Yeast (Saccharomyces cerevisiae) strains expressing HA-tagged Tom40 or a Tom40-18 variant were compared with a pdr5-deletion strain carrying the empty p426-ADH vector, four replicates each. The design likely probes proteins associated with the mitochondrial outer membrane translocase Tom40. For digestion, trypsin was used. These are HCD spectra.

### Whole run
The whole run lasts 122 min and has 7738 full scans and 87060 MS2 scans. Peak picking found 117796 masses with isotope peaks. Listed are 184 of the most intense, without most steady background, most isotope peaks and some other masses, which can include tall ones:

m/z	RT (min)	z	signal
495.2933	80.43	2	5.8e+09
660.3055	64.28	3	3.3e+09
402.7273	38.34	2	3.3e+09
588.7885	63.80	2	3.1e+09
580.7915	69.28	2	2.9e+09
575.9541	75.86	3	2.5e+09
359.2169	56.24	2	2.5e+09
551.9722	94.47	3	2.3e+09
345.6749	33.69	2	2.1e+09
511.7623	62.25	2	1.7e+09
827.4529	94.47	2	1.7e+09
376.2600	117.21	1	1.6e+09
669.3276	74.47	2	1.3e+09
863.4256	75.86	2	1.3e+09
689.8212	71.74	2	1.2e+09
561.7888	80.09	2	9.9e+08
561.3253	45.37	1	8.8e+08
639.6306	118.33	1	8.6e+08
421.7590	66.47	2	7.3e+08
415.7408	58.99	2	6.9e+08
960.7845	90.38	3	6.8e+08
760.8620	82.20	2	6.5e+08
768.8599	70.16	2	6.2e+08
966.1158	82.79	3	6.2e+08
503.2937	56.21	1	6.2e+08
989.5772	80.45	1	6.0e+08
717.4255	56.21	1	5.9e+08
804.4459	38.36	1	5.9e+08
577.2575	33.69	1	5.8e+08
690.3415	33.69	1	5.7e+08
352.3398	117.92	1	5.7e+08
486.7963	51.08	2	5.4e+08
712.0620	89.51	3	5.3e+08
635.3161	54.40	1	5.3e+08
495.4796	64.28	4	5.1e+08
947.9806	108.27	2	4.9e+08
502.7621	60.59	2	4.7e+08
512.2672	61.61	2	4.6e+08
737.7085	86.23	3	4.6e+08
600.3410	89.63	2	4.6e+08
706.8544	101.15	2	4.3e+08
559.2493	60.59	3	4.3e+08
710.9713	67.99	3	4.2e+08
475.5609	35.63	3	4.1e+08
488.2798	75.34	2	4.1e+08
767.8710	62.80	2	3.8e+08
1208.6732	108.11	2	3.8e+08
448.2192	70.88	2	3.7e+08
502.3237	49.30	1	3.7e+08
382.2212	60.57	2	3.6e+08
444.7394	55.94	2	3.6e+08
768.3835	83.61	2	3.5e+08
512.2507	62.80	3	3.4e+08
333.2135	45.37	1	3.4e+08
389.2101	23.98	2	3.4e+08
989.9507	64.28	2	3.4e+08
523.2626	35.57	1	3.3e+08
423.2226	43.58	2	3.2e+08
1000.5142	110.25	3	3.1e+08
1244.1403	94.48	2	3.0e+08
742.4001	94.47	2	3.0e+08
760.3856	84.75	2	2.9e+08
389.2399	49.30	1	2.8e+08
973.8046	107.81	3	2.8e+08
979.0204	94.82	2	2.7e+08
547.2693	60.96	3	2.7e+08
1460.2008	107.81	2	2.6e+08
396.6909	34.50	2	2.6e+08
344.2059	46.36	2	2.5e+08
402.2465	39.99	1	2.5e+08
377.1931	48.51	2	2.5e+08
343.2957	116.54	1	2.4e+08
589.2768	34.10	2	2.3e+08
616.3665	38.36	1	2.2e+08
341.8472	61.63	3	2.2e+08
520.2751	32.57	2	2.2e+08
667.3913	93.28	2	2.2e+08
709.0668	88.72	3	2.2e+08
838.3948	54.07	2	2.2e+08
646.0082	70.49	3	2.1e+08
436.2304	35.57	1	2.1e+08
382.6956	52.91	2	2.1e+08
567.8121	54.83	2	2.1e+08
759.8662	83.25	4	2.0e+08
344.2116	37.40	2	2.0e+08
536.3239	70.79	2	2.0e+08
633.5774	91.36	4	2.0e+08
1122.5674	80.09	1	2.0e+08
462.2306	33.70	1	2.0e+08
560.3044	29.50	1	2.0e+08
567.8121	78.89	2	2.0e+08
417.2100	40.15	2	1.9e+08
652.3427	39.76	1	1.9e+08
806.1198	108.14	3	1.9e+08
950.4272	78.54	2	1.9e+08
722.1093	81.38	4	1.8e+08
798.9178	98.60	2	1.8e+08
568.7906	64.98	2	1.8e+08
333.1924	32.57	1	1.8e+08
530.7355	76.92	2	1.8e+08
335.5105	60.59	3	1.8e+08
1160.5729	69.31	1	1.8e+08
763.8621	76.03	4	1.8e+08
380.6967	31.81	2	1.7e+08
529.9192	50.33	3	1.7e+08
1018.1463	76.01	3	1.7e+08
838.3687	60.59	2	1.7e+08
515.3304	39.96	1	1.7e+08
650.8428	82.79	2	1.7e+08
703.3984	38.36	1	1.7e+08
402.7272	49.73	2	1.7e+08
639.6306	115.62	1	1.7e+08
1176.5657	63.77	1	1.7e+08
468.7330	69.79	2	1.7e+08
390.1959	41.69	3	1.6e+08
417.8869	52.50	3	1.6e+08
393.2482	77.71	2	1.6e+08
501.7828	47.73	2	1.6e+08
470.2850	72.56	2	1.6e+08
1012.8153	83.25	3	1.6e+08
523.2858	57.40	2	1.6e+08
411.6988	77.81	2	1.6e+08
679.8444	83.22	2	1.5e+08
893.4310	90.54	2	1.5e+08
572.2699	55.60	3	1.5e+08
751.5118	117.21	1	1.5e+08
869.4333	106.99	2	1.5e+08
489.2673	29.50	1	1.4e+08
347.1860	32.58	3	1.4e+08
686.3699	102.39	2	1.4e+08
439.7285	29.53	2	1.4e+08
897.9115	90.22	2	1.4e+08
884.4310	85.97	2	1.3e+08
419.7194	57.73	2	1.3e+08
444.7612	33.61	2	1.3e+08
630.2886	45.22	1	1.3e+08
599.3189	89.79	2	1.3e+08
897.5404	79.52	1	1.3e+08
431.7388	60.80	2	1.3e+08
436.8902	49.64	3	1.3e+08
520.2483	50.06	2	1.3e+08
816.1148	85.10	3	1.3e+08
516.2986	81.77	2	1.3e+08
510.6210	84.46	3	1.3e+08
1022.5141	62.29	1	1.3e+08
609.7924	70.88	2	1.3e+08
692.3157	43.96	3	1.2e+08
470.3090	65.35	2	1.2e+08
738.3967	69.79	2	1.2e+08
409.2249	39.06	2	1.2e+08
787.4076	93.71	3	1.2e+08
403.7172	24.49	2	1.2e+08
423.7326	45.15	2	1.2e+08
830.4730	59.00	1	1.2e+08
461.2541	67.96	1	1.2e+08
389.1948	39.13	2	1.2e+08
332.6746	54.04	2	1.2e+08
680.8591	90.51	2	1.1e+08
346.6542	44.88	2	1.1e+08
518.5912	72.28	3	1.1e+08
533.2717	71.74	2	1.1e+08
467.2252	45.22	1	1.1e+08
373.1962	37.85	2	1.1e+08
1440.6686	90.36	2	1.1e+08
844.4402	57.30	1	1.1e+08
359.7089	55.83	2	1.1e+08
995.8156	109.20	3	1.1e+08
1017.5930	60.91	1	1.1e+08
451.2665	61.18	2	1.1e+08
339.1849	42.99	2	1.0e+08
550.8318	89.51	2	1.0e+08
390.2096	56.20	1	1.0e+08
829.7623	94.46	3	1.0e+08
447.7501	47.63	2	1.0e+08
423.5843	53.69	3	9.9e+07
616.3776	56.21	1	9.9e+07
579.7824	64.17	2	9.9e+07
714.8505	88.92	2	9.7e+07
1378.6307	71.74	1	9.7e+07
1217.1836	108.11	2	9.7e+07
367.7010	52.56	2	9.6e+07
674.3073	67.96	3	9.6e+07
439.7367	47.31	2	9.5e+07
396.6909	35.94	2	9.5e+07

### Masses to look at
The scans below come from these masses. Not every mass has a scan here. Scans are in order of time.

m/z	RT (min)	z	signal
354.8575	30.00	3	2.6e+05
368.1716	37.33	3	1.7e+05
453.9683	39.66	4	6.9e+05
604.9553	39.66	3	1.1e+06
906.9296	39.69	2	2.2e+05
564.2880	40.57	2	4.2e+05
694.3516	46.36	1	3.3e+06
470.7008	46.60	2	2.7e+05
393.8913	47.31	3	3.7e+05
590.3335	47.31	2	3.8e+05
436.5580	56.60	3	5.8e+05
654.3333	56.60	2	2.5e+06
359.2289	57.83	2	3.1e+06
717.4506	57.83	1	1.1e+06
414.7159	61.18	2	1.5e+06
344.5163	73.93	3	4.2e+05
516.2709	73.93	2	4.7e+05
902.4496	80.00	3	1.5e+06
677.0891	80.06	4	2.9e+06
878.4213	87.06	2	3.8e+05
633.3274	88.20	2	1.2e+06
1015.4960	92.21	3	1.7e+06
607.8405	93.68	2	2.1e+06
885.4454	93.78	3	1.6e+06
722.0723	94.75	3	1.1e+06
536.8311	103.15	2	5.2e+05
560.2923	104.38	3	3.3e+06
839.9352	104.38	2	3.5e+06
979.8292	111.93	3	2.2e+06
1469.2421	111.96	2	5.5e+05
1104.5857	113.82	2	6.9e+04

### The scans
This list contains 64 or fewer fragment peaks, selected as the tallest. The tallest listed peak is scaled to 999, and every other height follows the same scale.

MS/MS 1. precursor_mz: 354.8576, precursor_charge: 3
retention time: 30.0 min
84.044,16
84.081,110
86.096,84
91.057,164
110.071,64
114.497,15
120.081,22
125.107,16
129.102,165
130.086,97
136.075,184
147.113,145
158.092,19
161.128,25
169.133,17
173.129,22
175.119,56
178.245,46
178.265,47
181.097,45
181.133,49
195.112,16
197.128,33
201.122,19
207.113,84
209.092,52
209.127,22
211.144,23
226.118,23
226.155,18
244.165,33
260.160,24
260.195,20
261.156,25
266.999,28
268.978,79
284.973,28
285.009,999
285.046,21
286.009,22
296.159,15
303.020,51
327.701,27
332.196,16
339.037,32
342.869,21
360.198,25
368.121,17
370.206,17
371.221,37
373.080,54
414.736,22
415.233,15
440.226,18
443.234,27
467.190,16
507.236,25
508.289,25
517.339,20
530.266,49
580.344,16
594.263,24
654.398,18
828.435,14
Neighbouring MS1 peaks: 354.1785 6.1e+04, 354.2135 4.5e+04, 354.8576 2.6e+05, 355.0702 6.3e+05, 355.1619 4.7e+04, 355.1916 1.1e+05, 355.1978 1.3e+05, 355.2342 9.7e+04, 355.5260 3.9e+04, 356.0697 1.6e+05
Peptide: AYSSHKELK
Probability correct: 99%
Lower-ranked matches: none
Fragment ions:
84.044  E-H2O immonium
84.081  K-NH3 immonium
86.096  L/I immonium
110.071  H immonium
129.102  y1-H2O
130.086  y1-NH3
136.075  Y immonium
147.113  y1
207.113  a2
260.195  y2
327.701  y5^2
371.221  y6^2
414.736  y7^2
440.226  internal SSHK
508.289  internal HKEL
517.339  y4
654.398  y5

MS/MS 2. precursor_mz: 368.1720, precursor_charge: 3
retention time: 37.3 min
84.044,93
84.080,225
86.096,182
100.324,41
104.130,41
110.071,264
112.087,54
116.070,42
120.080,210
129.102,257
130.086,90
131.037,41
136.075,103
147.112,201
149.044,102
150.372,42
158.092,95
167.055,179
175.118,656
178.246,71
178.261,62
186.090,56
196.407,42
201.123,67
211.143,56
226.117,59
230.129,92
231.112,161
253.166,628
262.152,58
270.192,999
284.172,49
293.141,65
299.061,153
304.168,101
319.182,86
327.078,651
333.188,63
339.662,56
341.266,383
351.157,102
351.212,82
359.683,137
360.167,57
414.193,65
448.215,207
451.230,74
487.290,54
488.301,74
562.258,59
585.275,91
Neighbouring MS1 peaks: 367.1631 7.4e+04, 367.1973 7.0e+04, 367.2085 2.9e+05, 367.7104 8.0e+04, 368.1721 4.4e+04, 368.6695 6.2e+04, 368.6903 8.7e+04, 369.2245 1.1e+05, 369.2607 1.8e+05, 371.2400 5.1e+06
Peptide: QFGGQHDASR
Probability correct: 99%
Lower-ranked matches: none
Fragment ions:
84.044  Q-NH3 immonium
110.071  H immonium
112.087  R-NH3 immonium
120.080  F immonium
158.092  y1-NH3
175.118  y1
262.152  y2
293.141  y5^2
333.188  y3
414.193  y8^2
448.215  y4
585.275  y5

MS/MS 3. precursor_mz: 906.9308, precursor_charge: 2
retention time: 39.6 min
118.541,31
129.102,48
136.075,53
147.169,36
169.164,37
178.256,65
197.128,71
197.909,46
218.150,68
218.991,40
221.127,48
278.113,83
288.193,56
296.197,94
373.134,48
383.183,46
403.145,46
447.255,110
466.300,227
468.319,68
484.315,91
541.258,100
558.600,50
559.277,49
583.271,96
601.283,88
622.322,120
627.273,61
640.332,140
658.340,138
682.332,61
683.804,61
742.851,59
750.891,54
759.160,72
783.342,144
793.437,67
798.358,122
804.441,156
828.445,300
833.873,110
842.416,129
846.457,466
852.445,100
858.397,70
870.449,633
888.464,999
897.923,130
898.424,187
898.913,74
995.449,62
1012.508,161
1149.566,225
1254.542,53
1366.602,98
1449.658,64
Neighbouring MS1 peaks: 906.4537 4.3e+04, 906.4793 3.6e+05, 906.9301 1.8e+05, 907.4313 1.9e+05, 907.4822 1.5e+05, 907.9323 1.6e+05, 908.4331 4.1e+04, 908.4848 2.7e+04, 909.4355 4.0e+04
Peptide: YNEEKHGHEELTQAK
Probability correct: 99%
Lower-ranked matches: none
Fragment ions:
129.102  y1-H2O
136.075  Y immonium
218.150  y2
278.113  b2
373.134  internal NEE
447.255  y4
683.804  b11^2
783.342  b6-H2O
798.358  b13^2
833.873  b14^2
897.923  p-H2O^2
898.424  p-NH3^2
1012.508  y9
1149.566  y10
1366.602  b11

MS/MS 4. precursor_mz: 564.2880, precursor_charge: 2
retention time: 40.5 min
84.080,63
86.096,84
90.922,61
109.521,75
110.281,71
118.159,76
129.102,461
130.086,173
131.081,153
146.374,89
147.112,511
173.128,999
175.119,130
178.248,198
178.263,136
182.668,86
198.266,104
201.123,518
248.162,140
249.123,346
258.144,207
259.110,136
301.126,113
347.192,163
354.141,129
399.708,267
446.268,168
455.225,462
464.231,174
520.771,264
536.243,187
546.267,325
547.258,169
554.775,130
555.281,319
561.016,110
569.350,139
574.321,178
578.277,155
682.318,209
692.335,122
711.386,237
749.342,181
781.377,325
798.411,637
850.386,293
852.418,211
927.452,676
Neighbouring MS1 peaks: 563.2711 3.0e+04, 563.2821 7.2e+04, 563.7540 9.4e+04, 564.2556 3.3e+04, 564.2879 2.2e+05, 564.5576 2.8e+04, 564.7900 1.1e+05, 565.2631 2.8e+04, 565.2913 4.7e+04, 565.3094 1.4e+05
Peptide: SLESHQVAEK
Probability correct: 99%
Lower-ranked matches: none
Fragment ions:
84.080  K-NH3 immonium
86.096  L/I immonium
129.102  y1-H2O
130.086  y1-NH3
147.112  y1
173.128  a2
201.123  b2
258.144  y2-H2O
347.192  y3
354.141  internal ESH
399.708  y7^2
455.225  y8-H2O^2
464.231  y8^2
520.771  y9^2
536.243  b5-H2O
555.281  p-H2O^2
574.321  y5
682.318  b6
711.386  y6
781.377  b7
798.411  y7
852.418  b8
927.452  y8

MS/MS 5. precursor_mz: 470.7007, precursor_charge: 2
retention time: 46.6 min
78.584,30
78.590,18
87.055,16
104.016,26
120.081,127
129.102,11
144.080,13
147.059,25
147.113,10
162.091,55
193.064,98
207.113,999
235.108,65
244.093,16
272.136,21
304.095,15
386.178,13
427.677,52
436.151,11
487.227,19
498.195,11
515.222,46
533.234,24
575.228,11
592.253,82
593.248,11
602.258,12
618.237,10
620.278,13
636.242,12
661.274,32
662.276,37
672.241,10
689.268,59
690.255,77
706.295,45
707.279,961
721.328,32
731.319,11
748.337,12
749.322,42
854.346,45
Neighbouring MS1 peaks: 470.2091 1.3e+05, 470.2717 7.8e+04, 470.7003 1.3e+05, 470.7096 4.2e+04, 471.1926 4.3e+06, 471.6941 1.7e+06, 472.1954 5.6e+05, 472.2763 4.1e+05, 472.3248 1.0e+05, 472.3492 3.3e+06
Peptide: SFNRNEC[+71.0371]
Probability correct: 90%
Lower-ranked matches: none
Fragment ions:
87.055  N immonium
120.081  F immonium
193.064  y1
207.113  a2
235.108  b2
244.093  internal NE
304.095  y2-H2O
436.151  y3
575.228  y4-NH3
592.253  y4
689.268  y5-NH3
706.295  y5
748.337  b6

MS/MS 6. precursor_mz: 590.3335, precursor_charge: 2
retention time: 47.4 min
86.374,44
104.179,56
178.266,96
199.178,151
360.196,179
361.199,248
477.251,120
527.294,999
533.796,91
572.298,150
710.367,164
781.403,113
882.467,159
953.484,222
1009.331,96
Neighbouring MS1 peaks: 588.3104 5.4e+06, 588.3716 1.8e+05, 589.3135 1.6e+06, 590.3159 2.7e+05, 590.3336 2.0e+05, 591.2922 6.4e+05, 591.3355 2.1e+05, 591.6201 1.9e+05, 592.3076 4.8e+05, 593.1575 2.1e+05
Peptide: LLATAGHQNVR
Probability correct: 99%
Lower-ranked matches: none
Fragment ions:
199.178  a2
477.251  y9^2
533.796  y10^2
710.367  y6
781.403  y7
882.467  y8
953.484  y9

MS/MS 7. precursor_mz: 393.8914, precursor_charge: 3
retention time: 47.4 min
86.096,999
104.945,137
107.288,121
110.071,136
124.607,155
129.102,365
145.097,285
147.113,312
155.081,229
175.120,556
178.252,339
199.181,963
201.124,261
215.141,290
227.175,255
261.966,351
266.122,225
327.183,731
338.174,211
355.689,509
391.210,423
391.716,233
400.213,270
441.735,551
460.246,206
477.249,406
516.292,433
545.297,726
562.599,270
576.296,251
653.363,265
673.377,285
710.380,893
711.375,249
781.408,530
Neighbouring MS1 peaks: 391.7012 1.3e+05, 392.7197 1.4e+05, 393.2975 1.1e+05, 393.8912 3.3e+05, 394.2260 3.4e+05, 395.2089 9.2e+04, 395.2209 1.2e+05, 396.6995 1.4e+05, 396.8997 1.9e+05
The same neutral mass as scan 6, at another charge and at about the same time. Shared peaks include scan 6's y6, y7 and y9^2.
Peptide: LLATAGHQNVR
Probability correct: 99%
Lower-ranked matches: none
Fragment ions:
86.096  L/I immonium
110.071  H immonium
175.120  y1
199.181  a2
227.175  b2
327.183  y5^2
355.689  y6^2
391.210  y7^2
441.735  y8^2
477.249  y9^2
516.292  y4
653.363  y5
710.380  y6
781.408  y7

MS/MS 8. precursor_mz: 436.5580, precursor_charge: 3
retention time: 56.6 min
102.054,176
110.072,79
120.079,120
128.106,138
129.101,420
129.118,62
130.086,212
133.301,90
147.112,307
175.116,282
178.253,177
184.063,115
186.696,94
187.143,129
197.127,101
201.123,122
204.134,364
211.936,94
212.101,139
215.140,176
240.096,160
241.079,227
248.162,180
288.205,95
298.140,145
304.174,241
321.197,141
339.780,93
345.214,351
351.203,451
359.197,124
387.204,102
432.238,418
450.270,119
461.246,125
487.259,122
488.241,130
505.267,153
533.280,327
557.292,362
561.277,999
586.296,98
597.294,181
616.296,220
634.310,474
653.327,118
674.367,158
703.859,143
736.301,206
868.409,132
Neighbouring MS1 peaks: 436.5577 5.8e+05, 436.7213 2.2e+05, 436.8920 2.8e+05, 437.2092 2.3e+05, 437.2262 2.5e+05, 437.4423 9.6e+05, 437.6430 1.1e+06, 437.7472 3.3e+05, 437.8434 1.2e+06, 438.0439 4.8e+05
Peptide: RFQELEQETK
Probability correct: 99%
Lower-ranked matches: none
Fragment ions:
102.054  E immonium
120.079  F immonium
130.086  y1-NH3
147.112  y1
248.162  y2
304.174  b2
359.197  y3-H2O
432.238  b3
487.259  y4-H2O
488.241  y4-NH3
505.267  y4
561.277  b4
616.296  y5-H2O
634.310  y5
674.367  b5

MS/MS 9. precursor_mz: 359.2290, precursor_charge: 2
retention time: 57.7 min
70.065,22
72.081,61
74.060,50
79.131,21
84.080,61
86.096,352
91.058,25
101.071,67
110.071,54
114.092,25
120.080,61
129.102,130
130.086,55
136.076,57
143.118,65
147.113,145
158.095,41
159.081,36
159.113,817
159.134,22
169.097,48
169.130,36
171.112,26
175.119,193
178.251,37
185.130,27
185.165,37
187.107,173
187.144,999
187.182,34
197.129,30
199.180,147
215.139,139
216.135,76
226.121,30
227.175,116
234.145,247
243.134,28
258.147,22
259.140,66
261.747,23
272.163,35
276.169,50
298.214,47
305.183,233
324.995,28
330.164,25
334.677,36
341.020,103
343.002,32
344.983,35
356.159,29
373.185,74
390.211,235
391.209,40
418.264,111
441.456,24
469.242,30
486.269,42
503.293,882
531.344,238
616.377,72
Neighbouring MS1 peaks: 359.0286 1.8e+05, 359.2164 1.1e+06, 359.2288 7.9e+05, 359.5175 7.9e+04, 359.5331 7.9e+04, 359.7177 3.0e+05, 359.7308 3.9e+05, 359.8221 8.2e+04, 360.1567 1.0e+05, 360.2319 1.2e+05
Peptide: SVLLASK
Probability correct: 85%
Lower-ranked matches: anything else 15%
Fragment ions:
72.081  V immonium
84.080  K-NH3 immonium
86.096  L/I immonium
129.102  y1-H2O
130.086  y1-NH3
147.113  y1
159.113  a2
169.097  b2-H2O
187.107  b2
216.135  y2-H2O
234.145  y2
298.214  internal LLA
305.183  y3
418.264  y4
531.344  y5

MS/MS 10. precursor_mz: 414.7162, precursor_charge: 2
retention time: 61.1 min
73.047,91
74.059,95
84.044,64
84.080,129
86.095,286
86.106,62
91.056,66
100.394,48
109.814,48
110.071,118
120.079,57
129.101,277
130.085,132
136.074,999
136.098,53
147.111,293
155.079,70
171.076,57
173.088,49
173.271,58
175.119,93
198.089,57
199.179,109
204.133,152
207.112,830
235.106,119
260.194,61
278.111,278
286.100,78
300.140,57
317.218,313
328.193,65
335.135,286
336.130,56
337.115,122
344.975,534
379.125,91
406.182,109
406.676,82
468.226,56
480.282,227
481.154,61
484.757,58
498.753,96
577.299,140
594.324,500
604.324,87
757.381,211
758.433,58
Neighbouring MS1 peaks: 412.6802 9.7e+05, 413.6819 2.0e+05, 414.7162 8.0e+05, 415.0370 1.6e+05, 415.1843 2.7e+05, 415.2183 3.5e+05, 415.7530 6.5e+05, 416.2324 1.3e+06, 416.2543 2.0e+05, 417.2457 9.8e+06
Peptide: AYNYGIK
Probability correct: 99%
Lower-ranked matches: none
Fragment ions:
84.080  K-NH3 immonium
86.095  L/I immonium
129.101  y1-H2O
130.085  y1-NH3
136.074  Y immonium
147.111  y1
207.112  a2
235.106  b2
260.194  y2
278.111  internal YN
317.218  y3
335.135  internal NYG
480.282  y4
577.299  y5-NH3
594.324  y5
757.381  y6

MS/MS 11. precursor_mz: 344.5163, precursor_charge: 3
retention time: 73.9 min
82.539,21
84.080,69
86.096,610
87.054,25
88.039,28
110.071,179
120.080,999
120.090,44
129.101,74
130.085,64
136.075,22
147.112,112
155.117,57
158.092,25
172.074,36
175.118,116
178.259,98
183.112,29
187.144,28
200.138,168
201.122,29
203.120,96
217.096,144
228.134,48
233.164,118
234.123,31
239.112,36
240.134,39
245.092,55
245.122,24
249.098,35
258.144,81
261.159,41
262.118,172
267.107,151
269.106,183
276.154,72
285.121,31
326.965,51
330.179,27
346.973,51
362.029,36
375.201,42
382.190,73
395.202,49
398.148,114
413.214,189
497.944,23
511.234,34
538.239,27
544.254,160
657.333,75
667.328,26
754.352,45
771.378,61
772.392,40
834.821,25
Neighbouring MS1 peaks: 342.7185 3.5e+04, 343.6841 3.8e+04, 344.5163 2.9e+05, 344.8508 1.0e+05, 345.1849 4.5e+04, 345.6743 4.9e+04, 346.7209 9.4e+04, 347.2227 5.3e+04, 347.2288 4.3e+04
Peptide: LFNIMHEK
Probability correct: 99%
Lower-ranked matches: none
Fragment ions:
84.080  K-NH3 immonium
86.096  L/I immonium
87.054  N immonium
110.071  H immonium
120.080  F immonium
129.101  y1-H2O
130.085  y1-NH3
147.112  y1
200.138  internal NI-CO
228.134  internal NI
233.164  a2
234.123  internal FN-CO
239.112  internal HE-CO
249.098  internal HE-H2O
258.144  y2-H2O
261.159  b2
262.118  internal FN
267.107  internal HE
269.106  internal MH
276.154  y2
375.201  b3
382.190  internal IMH
395.202  y3-H2O
398.148  internal MHE
413.214  y3
511.234  internal IMHE
544.254  y4
657.333  y5
754.352  y6-NH3
771.378  y6

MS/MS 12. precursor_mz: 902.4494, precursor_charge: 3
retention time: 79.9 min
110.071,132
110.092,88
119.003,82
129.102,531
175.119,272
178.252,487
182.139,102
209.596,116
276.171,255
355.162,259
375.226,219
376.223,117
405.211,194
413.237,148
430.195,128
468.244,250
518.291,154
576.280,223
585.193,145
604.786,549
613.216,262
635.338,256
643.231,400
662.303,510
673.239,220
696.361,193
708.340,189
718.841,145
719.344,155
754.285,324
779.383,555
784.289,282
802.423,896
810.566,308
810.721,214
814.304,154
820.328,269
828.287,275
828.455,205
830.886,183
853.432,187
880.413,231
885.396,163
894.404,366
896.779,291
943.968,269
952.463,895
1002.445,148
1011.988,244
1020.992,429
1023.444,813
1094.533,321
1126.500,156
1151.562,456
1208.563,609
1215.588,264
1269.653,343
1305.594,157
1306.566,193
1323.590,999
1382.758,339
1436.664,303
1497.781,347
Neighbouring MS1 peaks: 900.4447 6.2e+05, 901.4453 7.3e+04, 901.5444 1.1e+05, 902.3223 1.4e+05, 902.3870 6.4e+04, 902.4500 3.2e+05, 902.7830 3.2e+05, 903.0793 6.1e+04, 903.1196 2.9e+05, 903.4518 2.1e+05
Peptide: FKELFHPEQLIN(deam)GKEDAANNYAR
Probability correct: 99%
Lower-ranked matches: none
Fragment ions:
110.071  H immonium
175.119  y1
276.171  b2
355.162  internal PEQ
405.211  b3
430.195  internal N(deam)GKE
468.244  internal PEQL
518.291  b4
576.280  y10^2
604.786  y11^2
635.338  b10^2
662.303  y12^2
696.361  internal PEQLIN(deam)
708.340  y6
718.841  y13^2
719.344  y13^2+i
779.383  y7
802.423  b6
830.886  y15-NH3^2
853.432  y22^3
894.404  y8
896.779  p-NH3^3
952.463  y17^2
1011.988  y18-H2O^2
1020.992  y18^2
1023.444  y9
1094.533  y19^2
1151.562  y10
1208.563  y11
1215.588  y21^2
1269.653  b10
1305.594  y12-H2O
1306.566  y12-NH3
1323.590  y12
1382.758  b11
1436.664  y13
1497.781  b12

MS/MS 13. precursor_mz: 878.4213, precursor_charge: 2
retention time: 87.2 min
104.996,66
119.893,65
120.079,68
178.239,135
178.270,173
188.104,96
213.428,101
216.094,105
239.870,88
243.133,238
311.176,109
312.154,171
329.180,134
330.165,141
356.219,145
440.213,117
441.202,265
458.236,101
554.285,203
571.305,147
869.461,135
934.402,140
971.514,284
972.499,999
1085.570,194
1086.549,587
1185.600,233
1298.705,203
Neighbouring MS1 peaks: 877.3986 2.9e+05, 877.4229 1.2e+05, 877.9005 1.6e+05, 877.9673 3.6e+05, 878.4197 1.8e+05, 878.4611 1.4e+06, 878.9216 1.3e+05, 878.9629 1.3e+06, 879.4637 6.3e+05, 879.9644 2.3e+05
Peptide: no confident match

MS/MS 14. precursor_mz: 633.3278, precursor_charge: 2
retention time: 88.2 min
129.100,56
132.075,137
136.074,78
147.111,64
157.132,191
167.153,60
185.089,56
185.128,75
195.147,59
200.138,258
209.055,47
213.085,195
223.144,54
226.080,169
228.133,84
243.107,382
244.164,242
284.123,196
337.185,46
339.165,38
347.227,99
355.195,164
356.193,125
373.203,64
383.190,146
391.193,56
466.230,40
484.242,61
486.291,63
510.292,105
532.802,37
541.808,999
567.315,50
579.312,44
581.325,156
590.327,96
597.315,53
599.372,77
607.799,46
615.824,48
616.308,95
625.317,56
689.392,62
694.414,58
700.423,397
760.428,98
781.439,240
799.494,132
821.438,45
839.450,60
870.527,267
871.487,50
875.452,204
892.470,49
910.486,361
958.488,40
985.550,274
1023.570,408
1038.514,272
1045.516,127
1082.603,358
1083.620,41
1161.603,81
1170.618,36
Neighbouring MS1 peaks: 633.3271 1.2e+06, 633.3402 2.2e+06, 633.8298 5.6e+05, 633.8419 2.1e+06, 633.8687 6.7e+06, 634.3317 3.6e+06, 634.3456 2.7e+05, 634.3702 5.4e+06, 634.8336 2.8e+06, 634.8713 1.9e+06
Peptide: NLYDAVSNITR
Probability correct: 90%
Lower-ranked matches: none
Fragment ions:
136.074  Y immonium
200.138  a2
228.133  b2
391.193  b3
590.327  y5
689.392  y6
760.428  y7
875.452  y8
1038.514  y9

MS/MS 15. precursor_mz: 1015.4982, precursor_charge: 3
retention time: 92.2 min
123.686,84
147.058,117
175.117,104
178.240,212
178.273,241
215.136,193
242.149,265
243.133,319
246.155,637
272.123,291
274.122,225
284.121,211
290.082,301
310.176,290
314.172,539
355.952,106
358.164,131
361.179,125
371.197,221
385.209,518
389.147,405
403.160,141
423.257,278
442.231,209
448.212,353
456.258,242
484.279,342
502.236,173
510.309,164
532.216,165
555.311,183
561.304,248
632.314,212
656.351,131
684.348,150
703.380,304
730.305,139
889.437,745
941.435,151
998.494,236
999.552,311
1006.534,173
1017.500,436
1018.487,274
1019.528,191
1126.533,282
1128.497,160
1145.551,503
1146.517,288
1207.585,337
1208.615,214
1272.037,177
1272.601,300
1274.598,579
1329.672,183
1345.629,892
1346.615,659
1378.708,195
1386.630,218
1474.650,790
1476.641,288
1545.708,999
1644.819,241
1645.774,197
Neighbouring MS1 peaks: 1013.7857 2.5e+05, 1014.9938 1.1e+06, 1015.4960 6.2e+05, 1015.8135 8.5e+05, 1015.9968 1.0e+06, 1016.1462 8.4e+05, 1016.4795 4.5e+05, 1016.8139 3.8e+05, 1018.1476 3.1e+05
Peptide: LEAGALVLADAGLC[+71.0371]C[+71.0371]IDEFNSLKEHDR
Probability correct: 90%
Lower-ranked matches: none
Fragment ions:
175.117  y1
215.136  a2
243.133  b2
314.172  b3
371.197  b4
442.231  b5
555.311  b6
684.348  y5
998.494  y8
1145.551  y9
1274.598  y10

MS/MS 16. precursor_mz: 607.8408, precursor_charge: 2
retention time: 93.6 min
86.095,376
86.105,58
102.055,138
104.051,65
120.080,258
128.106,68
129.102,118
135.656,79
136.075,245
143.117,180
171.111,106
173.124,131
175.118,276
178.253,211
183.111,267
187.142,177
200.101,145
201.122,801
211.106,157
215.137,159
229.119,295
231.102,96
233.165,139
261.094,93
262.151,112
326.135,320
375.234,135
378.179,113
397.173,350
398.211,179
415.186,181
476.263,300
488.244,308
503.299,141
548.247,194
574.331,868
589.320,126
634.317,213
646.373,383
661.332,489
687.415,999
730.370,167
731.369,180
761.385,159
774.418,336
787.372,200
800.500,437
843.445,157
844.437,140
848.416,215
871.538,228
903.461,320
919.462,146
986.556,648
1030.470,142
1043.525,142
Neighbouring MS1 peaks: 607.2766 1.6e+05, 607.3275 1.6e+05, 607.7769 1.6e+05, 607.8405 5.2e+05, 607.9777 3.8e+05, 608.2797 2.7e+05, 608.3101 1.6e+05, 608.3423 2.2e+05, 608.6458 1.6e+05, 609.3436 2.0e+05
Peptide: EVDALIAQLSR
Probability correct: 99%
Lower-ranked matches: none
Fragment ions:
86.095  L/I immonium
102.055  a1
175.118  y1
200.101  internal AQ
201.122  a2
211.106  b2-H2O
229.119  b2
262.151  y2
326.135  b3-H2O
375.234  y3
397.173  b4-H2O
415.186  b4
503.299  y4
574.331  y5
687.415  y6
800.500  y7
871.538  y8
986.556  y9
Looks chimeric with: RFDEILEASDGIMVAR (3+), giving y4 476.263, b4 548.247, y6 646.373, b5 661.332, b6 774.418, b7 903.461, y9 919.462

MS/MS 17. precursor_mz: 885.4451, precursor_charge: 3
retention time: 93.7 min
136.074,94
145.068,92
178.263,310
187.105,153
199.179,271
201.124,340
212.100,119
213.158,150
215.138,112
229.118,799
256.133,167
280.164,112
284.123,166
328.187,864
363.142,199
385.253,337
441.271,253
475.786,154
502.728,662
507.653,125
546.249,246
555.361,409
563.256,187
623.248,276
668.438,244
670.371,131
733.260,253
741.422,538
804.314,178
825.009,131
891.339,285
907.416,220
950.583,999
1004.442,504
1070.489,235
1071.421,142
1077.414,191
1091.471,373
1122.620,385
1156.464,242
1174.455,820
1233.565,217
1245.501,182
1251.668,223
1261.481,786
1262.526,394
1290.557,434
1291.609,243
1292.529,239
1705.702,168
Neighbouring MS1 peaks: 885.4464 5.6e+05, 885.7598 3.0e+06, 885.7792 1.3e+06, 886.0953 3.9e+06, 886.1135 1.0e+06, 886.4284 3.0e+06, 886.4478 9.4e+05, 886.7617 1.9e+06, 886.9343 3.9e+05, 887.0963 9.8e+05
Peptide: LIENADHNYYGIEGDPNALGLPIR
Probability correct: 90%
Lower-ranked matches: none
Fragment ions:
136.074  Y immonium
199.179  a2
385.253  y3
475.786  y9^2
555.361  y5
668.438  y6
907.416  b8
950.583  y9
1070.489  b9
1122.620  y11
1233.565  b10
1251.668  y12
1290.557  b11

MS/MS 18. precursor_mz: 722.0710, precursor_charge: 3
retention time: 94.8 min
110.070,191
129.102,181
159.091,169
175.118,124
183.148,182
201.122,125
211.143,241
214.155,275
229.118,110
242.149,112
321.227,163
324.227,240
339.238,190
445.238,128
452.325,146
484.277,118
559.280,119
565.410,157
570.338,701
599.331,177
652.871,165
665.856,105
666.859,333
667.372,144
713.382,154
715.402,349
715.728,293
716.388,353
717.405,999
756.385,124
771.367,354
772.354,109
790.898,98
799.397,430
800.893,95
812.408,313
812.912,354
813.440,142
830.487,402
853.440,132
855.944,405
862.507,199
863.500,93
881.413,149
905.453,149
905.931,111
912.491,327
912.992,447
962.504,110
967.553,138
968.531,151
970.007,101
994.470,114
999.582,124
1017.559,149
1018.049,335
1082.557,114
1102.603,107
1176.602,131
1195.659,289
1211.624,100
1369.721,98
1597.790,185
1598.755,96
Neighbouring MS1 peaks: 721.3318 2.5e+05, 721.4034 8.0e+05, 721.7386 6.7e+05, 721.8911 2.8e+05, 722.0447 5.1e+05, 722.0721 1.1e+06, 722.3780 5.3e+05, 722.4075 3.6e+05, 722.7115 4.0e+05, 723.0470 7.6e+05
Peptide: unassigned

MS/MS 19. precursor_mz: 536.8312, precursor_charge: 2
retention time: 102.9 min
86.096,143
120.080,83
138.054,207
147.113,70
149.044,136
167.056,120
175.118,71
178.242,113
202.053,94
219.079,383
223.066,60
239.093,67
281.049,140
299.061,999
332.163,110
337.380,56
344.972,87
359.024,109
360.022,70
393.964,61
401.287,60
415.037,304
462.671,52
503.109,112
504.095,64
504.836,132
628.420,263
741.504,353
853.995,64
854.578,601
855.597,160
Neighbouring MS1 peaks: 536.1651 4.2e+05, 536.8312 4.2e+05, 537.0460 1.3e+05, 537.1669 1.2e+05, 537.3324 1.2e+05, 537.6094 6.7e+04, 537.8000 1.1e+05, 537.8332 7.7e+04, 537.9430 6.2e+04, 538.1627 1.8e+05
Peptide: AM(ox)LINLILR
Probability correct: 99%
Lower-ranked matches: none
Fragment ions:
86.096  L/I immonium
175.118  y1
219.079  b2
332.163  b3
401.287  y3
628.420  y5
741.504  y6
854.578  y7

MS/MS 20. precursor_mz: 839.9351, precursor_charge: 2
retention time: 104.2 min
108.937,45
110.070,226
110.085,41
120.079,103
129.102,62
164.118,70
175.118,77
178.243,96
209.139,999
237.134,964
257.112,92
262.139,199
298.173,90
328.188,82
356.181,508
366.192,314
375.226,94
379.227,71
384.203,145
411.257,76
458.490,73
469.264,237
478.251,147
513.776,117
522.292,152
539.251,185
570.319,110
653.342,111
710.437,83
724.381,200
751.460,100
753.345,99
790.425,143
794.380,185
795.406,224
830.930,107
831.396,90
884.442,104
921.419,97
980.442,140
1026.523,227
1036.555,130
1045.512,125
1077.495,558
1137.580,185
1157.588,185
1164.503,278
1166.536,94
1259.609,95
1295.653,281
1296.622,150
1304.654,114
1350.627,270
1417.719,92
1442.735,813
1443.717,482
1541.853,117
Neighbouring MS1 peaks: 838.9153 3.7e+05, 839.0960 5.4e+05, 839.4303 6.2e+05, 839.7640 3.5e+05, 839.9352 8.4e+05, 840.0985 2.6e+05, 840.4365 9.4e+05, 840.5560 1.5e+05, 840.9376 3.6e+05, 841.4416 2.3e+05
Peptide: HVFSATQLAAMFIDK
Probability correct: 99%
Lower-ranked matches: none
Fragment ions:
110.070  H immonium
120.079  F immonium
129.102  y1-H2O
209.139  a2
237.134  b2
262.139  y2
366.192  b3-H2O
375.226  y3
384.203  b3
478.251  b9^2
513.776  b10^2
522.292  y4
653.342  y5
724.381  y6
795.406  y7
830.930  p-H2O^2
1026.523  b10
1036.555  y9
1137.580  y10
1157.588  b11
1295.653  y12
1304.654  b12
1417.719  b13
1442.735  y13

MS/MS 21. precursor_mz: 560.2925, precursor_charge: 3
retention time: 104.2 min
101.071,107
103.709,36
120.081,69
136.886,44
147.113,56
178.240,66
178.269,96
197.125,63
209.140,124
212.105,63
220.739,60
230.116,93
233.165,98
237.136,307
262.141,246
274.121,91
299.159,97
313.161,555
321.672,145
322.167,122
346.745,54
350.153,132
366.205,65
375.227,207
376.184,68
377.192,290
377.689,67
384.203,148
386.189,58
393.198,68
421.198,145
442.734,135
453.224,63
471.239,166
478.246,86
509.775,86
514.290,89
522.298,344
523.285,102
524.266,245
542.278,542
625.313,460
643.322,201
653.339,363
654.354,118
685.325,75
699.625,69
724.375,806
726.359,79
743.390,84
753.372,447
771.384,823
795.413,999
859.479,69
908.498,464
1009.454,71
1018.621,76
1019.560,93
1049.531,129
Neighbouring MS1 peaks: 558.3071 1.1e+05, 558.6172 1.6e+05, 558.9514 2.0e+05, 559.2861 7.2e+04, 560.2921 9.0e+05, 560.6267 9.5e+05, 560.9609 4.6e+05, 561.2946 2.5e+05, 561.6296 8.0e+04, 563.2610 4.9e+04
Same neutral mass as scan 20, in a different charge state and at about the same time. Recurring here: scan 20's b2, b3, y2, y3, y4, y5, y6 and y7.
Peptide: HVFSATQLAAMFIDK
Probability correct: 99%
Lower-ranked matches: none
Fragment ions:
101.071  Q immonium
120.081  F immonium
147.113  y1
209.140  a2
212.105  internal TQ-H2O
230.116  internal TQ
237.136  b2
262.141  y2
313.161  b6-H2O^2
322.167  b6^2
350.153  internal AMF
375.227  y3
377.192  b7-H2O^2
377.689  b7-NH3^2
384.203  b3
386.189  b7^2
442.734  b8^2
453.224  b4-H2O
471.239  b4
509.775  y9-H2O^2
522.298  y4
524.266  b5-H2O
542.278  b5
625.313  b6-H2O
643.322  b6
653.339  y5
724.375  y6
743.390  a7
753.372  b7-H2O
771.384  b7
795.413  y7
908.498  y8

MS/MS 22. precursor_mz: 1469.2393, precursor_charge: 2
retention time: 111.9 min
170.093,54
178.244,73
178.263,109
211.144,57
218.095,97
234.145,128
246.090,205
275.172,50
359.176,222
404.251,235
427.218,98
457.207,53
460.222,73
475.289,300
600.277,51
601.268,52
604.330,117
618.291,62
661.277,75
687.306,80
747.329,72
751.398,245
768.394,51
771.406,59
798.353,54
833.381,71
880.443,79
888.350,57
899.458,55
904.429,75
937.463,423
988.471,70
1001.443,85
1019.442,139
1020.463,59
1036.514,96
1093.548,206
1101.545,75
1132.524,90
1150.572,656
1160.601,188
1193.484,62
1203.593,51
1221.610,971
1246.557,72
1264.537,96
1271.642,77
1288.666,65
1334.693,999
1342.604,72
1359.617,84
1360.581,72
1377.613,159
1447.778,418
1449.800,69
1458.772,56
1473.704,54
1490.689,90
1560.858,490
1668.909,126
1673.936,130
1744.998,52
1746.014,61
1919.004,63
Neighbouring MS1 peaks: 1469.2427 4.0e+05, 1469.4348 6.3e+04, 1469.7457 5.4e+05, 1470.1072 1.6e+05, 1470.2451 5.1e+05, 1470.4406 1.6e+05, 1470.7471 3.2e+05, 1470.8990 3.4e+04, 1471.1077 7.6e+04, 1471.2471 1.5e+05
Peptide: NMITGTSQADC[+71.0371]AILIIAGGVGEFEAGISK
Probability correct: 90%
Lower-ranked matches: none
Fragment ions:
218.095  a2
234.145  y2
246.090  b2
359.176  b3
404.251  y4
460.222  b4
475.289  y5
600.277  b6-H2O
601.268  b6-NH3
604.330  y6
618.291  b6
687.306  b7-H2O
751.398  y7
833.381  b8
880.443  y8
904.429  b9
937.463  y9
1001.443  b10-H2O
1019.442  b10
1093.548  y11
1150.572  y12
1160.601  y23^2
1193.484  b11
1203.593  y13-H2O
1221.610  y13
1264.537  b12
1334.693  y14
1359.617  b13-H2O
1360.581  b13-NH3
1377.613  b13
1447.778  y15
1490.689  b14
1560.858  y16
1673.936  y17
1744.998  y18
1746.014  y18+i
1919.004  y19

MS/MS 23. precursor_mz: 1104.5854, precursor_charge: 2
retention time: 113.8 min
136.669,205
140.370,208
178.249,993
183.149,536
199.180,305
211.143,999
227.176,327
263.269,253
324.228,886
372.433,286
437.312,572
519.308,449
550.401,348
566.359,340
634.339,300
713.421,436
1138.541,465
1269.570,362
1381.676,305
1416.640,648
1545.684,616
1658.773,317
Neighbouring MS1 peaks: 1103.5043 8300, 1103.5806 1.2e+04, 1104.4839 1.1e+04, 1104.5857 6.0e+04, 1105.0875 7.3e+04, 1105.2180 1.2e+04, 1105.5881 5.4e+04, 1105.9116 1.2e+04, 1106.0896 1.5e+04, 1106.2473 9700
Peptide: IIPILLEFMNNEFDSITAK
Probability correct: 99%
Lower-ranked matches: none
Fragment ions:
183.149  internal IP-CO
199.180  a2
211.143  internal IP
227.176  b2
324.228  b3
437.312  b4
519.308  y5
550.401  b5
634.339  y6
713.421  internal PILLEF
1138.541  y10
1269.570  y11
1416.640  y12
1545.684  y13
1658.773  y14

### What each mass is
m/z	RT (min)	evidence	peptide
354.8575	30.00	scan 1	AYSSHKELK
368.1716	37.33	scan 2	QFGGQHDASR
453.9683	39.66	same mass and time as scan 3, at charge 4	YNEEKHGHEELTQAK
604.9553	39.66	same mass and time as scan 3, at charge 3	YNEEKHGHEELTQAK
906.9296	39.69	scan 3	YNEEKHGHEELTQAK
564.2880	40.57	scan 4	SLESHQVAEK
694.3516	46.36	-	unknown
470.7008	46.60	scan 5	SFNRNEC[+71.0371]
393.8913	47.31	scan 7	LLATAGHQNVR
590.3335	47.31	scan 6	LLATAGHQNVR
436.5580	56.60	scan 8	RFQELEQETK
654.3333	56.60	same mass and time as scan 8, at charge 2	RFQELEQETK
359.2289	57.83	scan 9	SVLLASK
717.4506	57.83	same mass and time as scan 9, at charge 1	SVLLASK
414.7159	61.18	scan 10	AYNYGIK
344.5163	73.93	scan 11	LFNIMHEK
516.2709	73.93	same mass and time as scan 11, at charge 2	LFNIMHEK
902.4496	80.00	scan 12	FKELFHPEQLIN(deam)GKEDAANNYAR
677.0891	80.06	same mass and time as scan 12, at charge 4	FKELFHPEQLIN(deam)GKEDAANNYAR
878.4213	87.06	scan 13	unknown
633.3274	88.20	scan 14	NLYDAVSNITR
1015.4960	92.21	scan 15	LEAGALVLADAGLC[+71.0371]C[+71.0371]IDEFNSLKEHDR
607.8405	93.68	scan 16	EVDALIAQLSR
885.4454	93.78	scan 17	LIENADHNYYGIEGDPNALGLPIR
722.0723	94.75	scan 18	unknown
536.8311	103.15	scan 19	AM(ox)LINLILR
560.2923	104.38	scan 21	HVFSATQLAAMFIDK
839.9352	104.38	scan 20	HVFSATQLAAMFIDK
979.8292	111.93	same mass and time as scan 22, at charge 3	NMITGTSQADC[+71.0371]AILIIAGGVGEFEAGISK
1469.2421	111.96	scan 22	NMITGTSQADC[+71.0371]AILIIAGGVGEFEAGISK
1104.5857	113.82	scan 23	IIPILLEFMNNEFDSITAK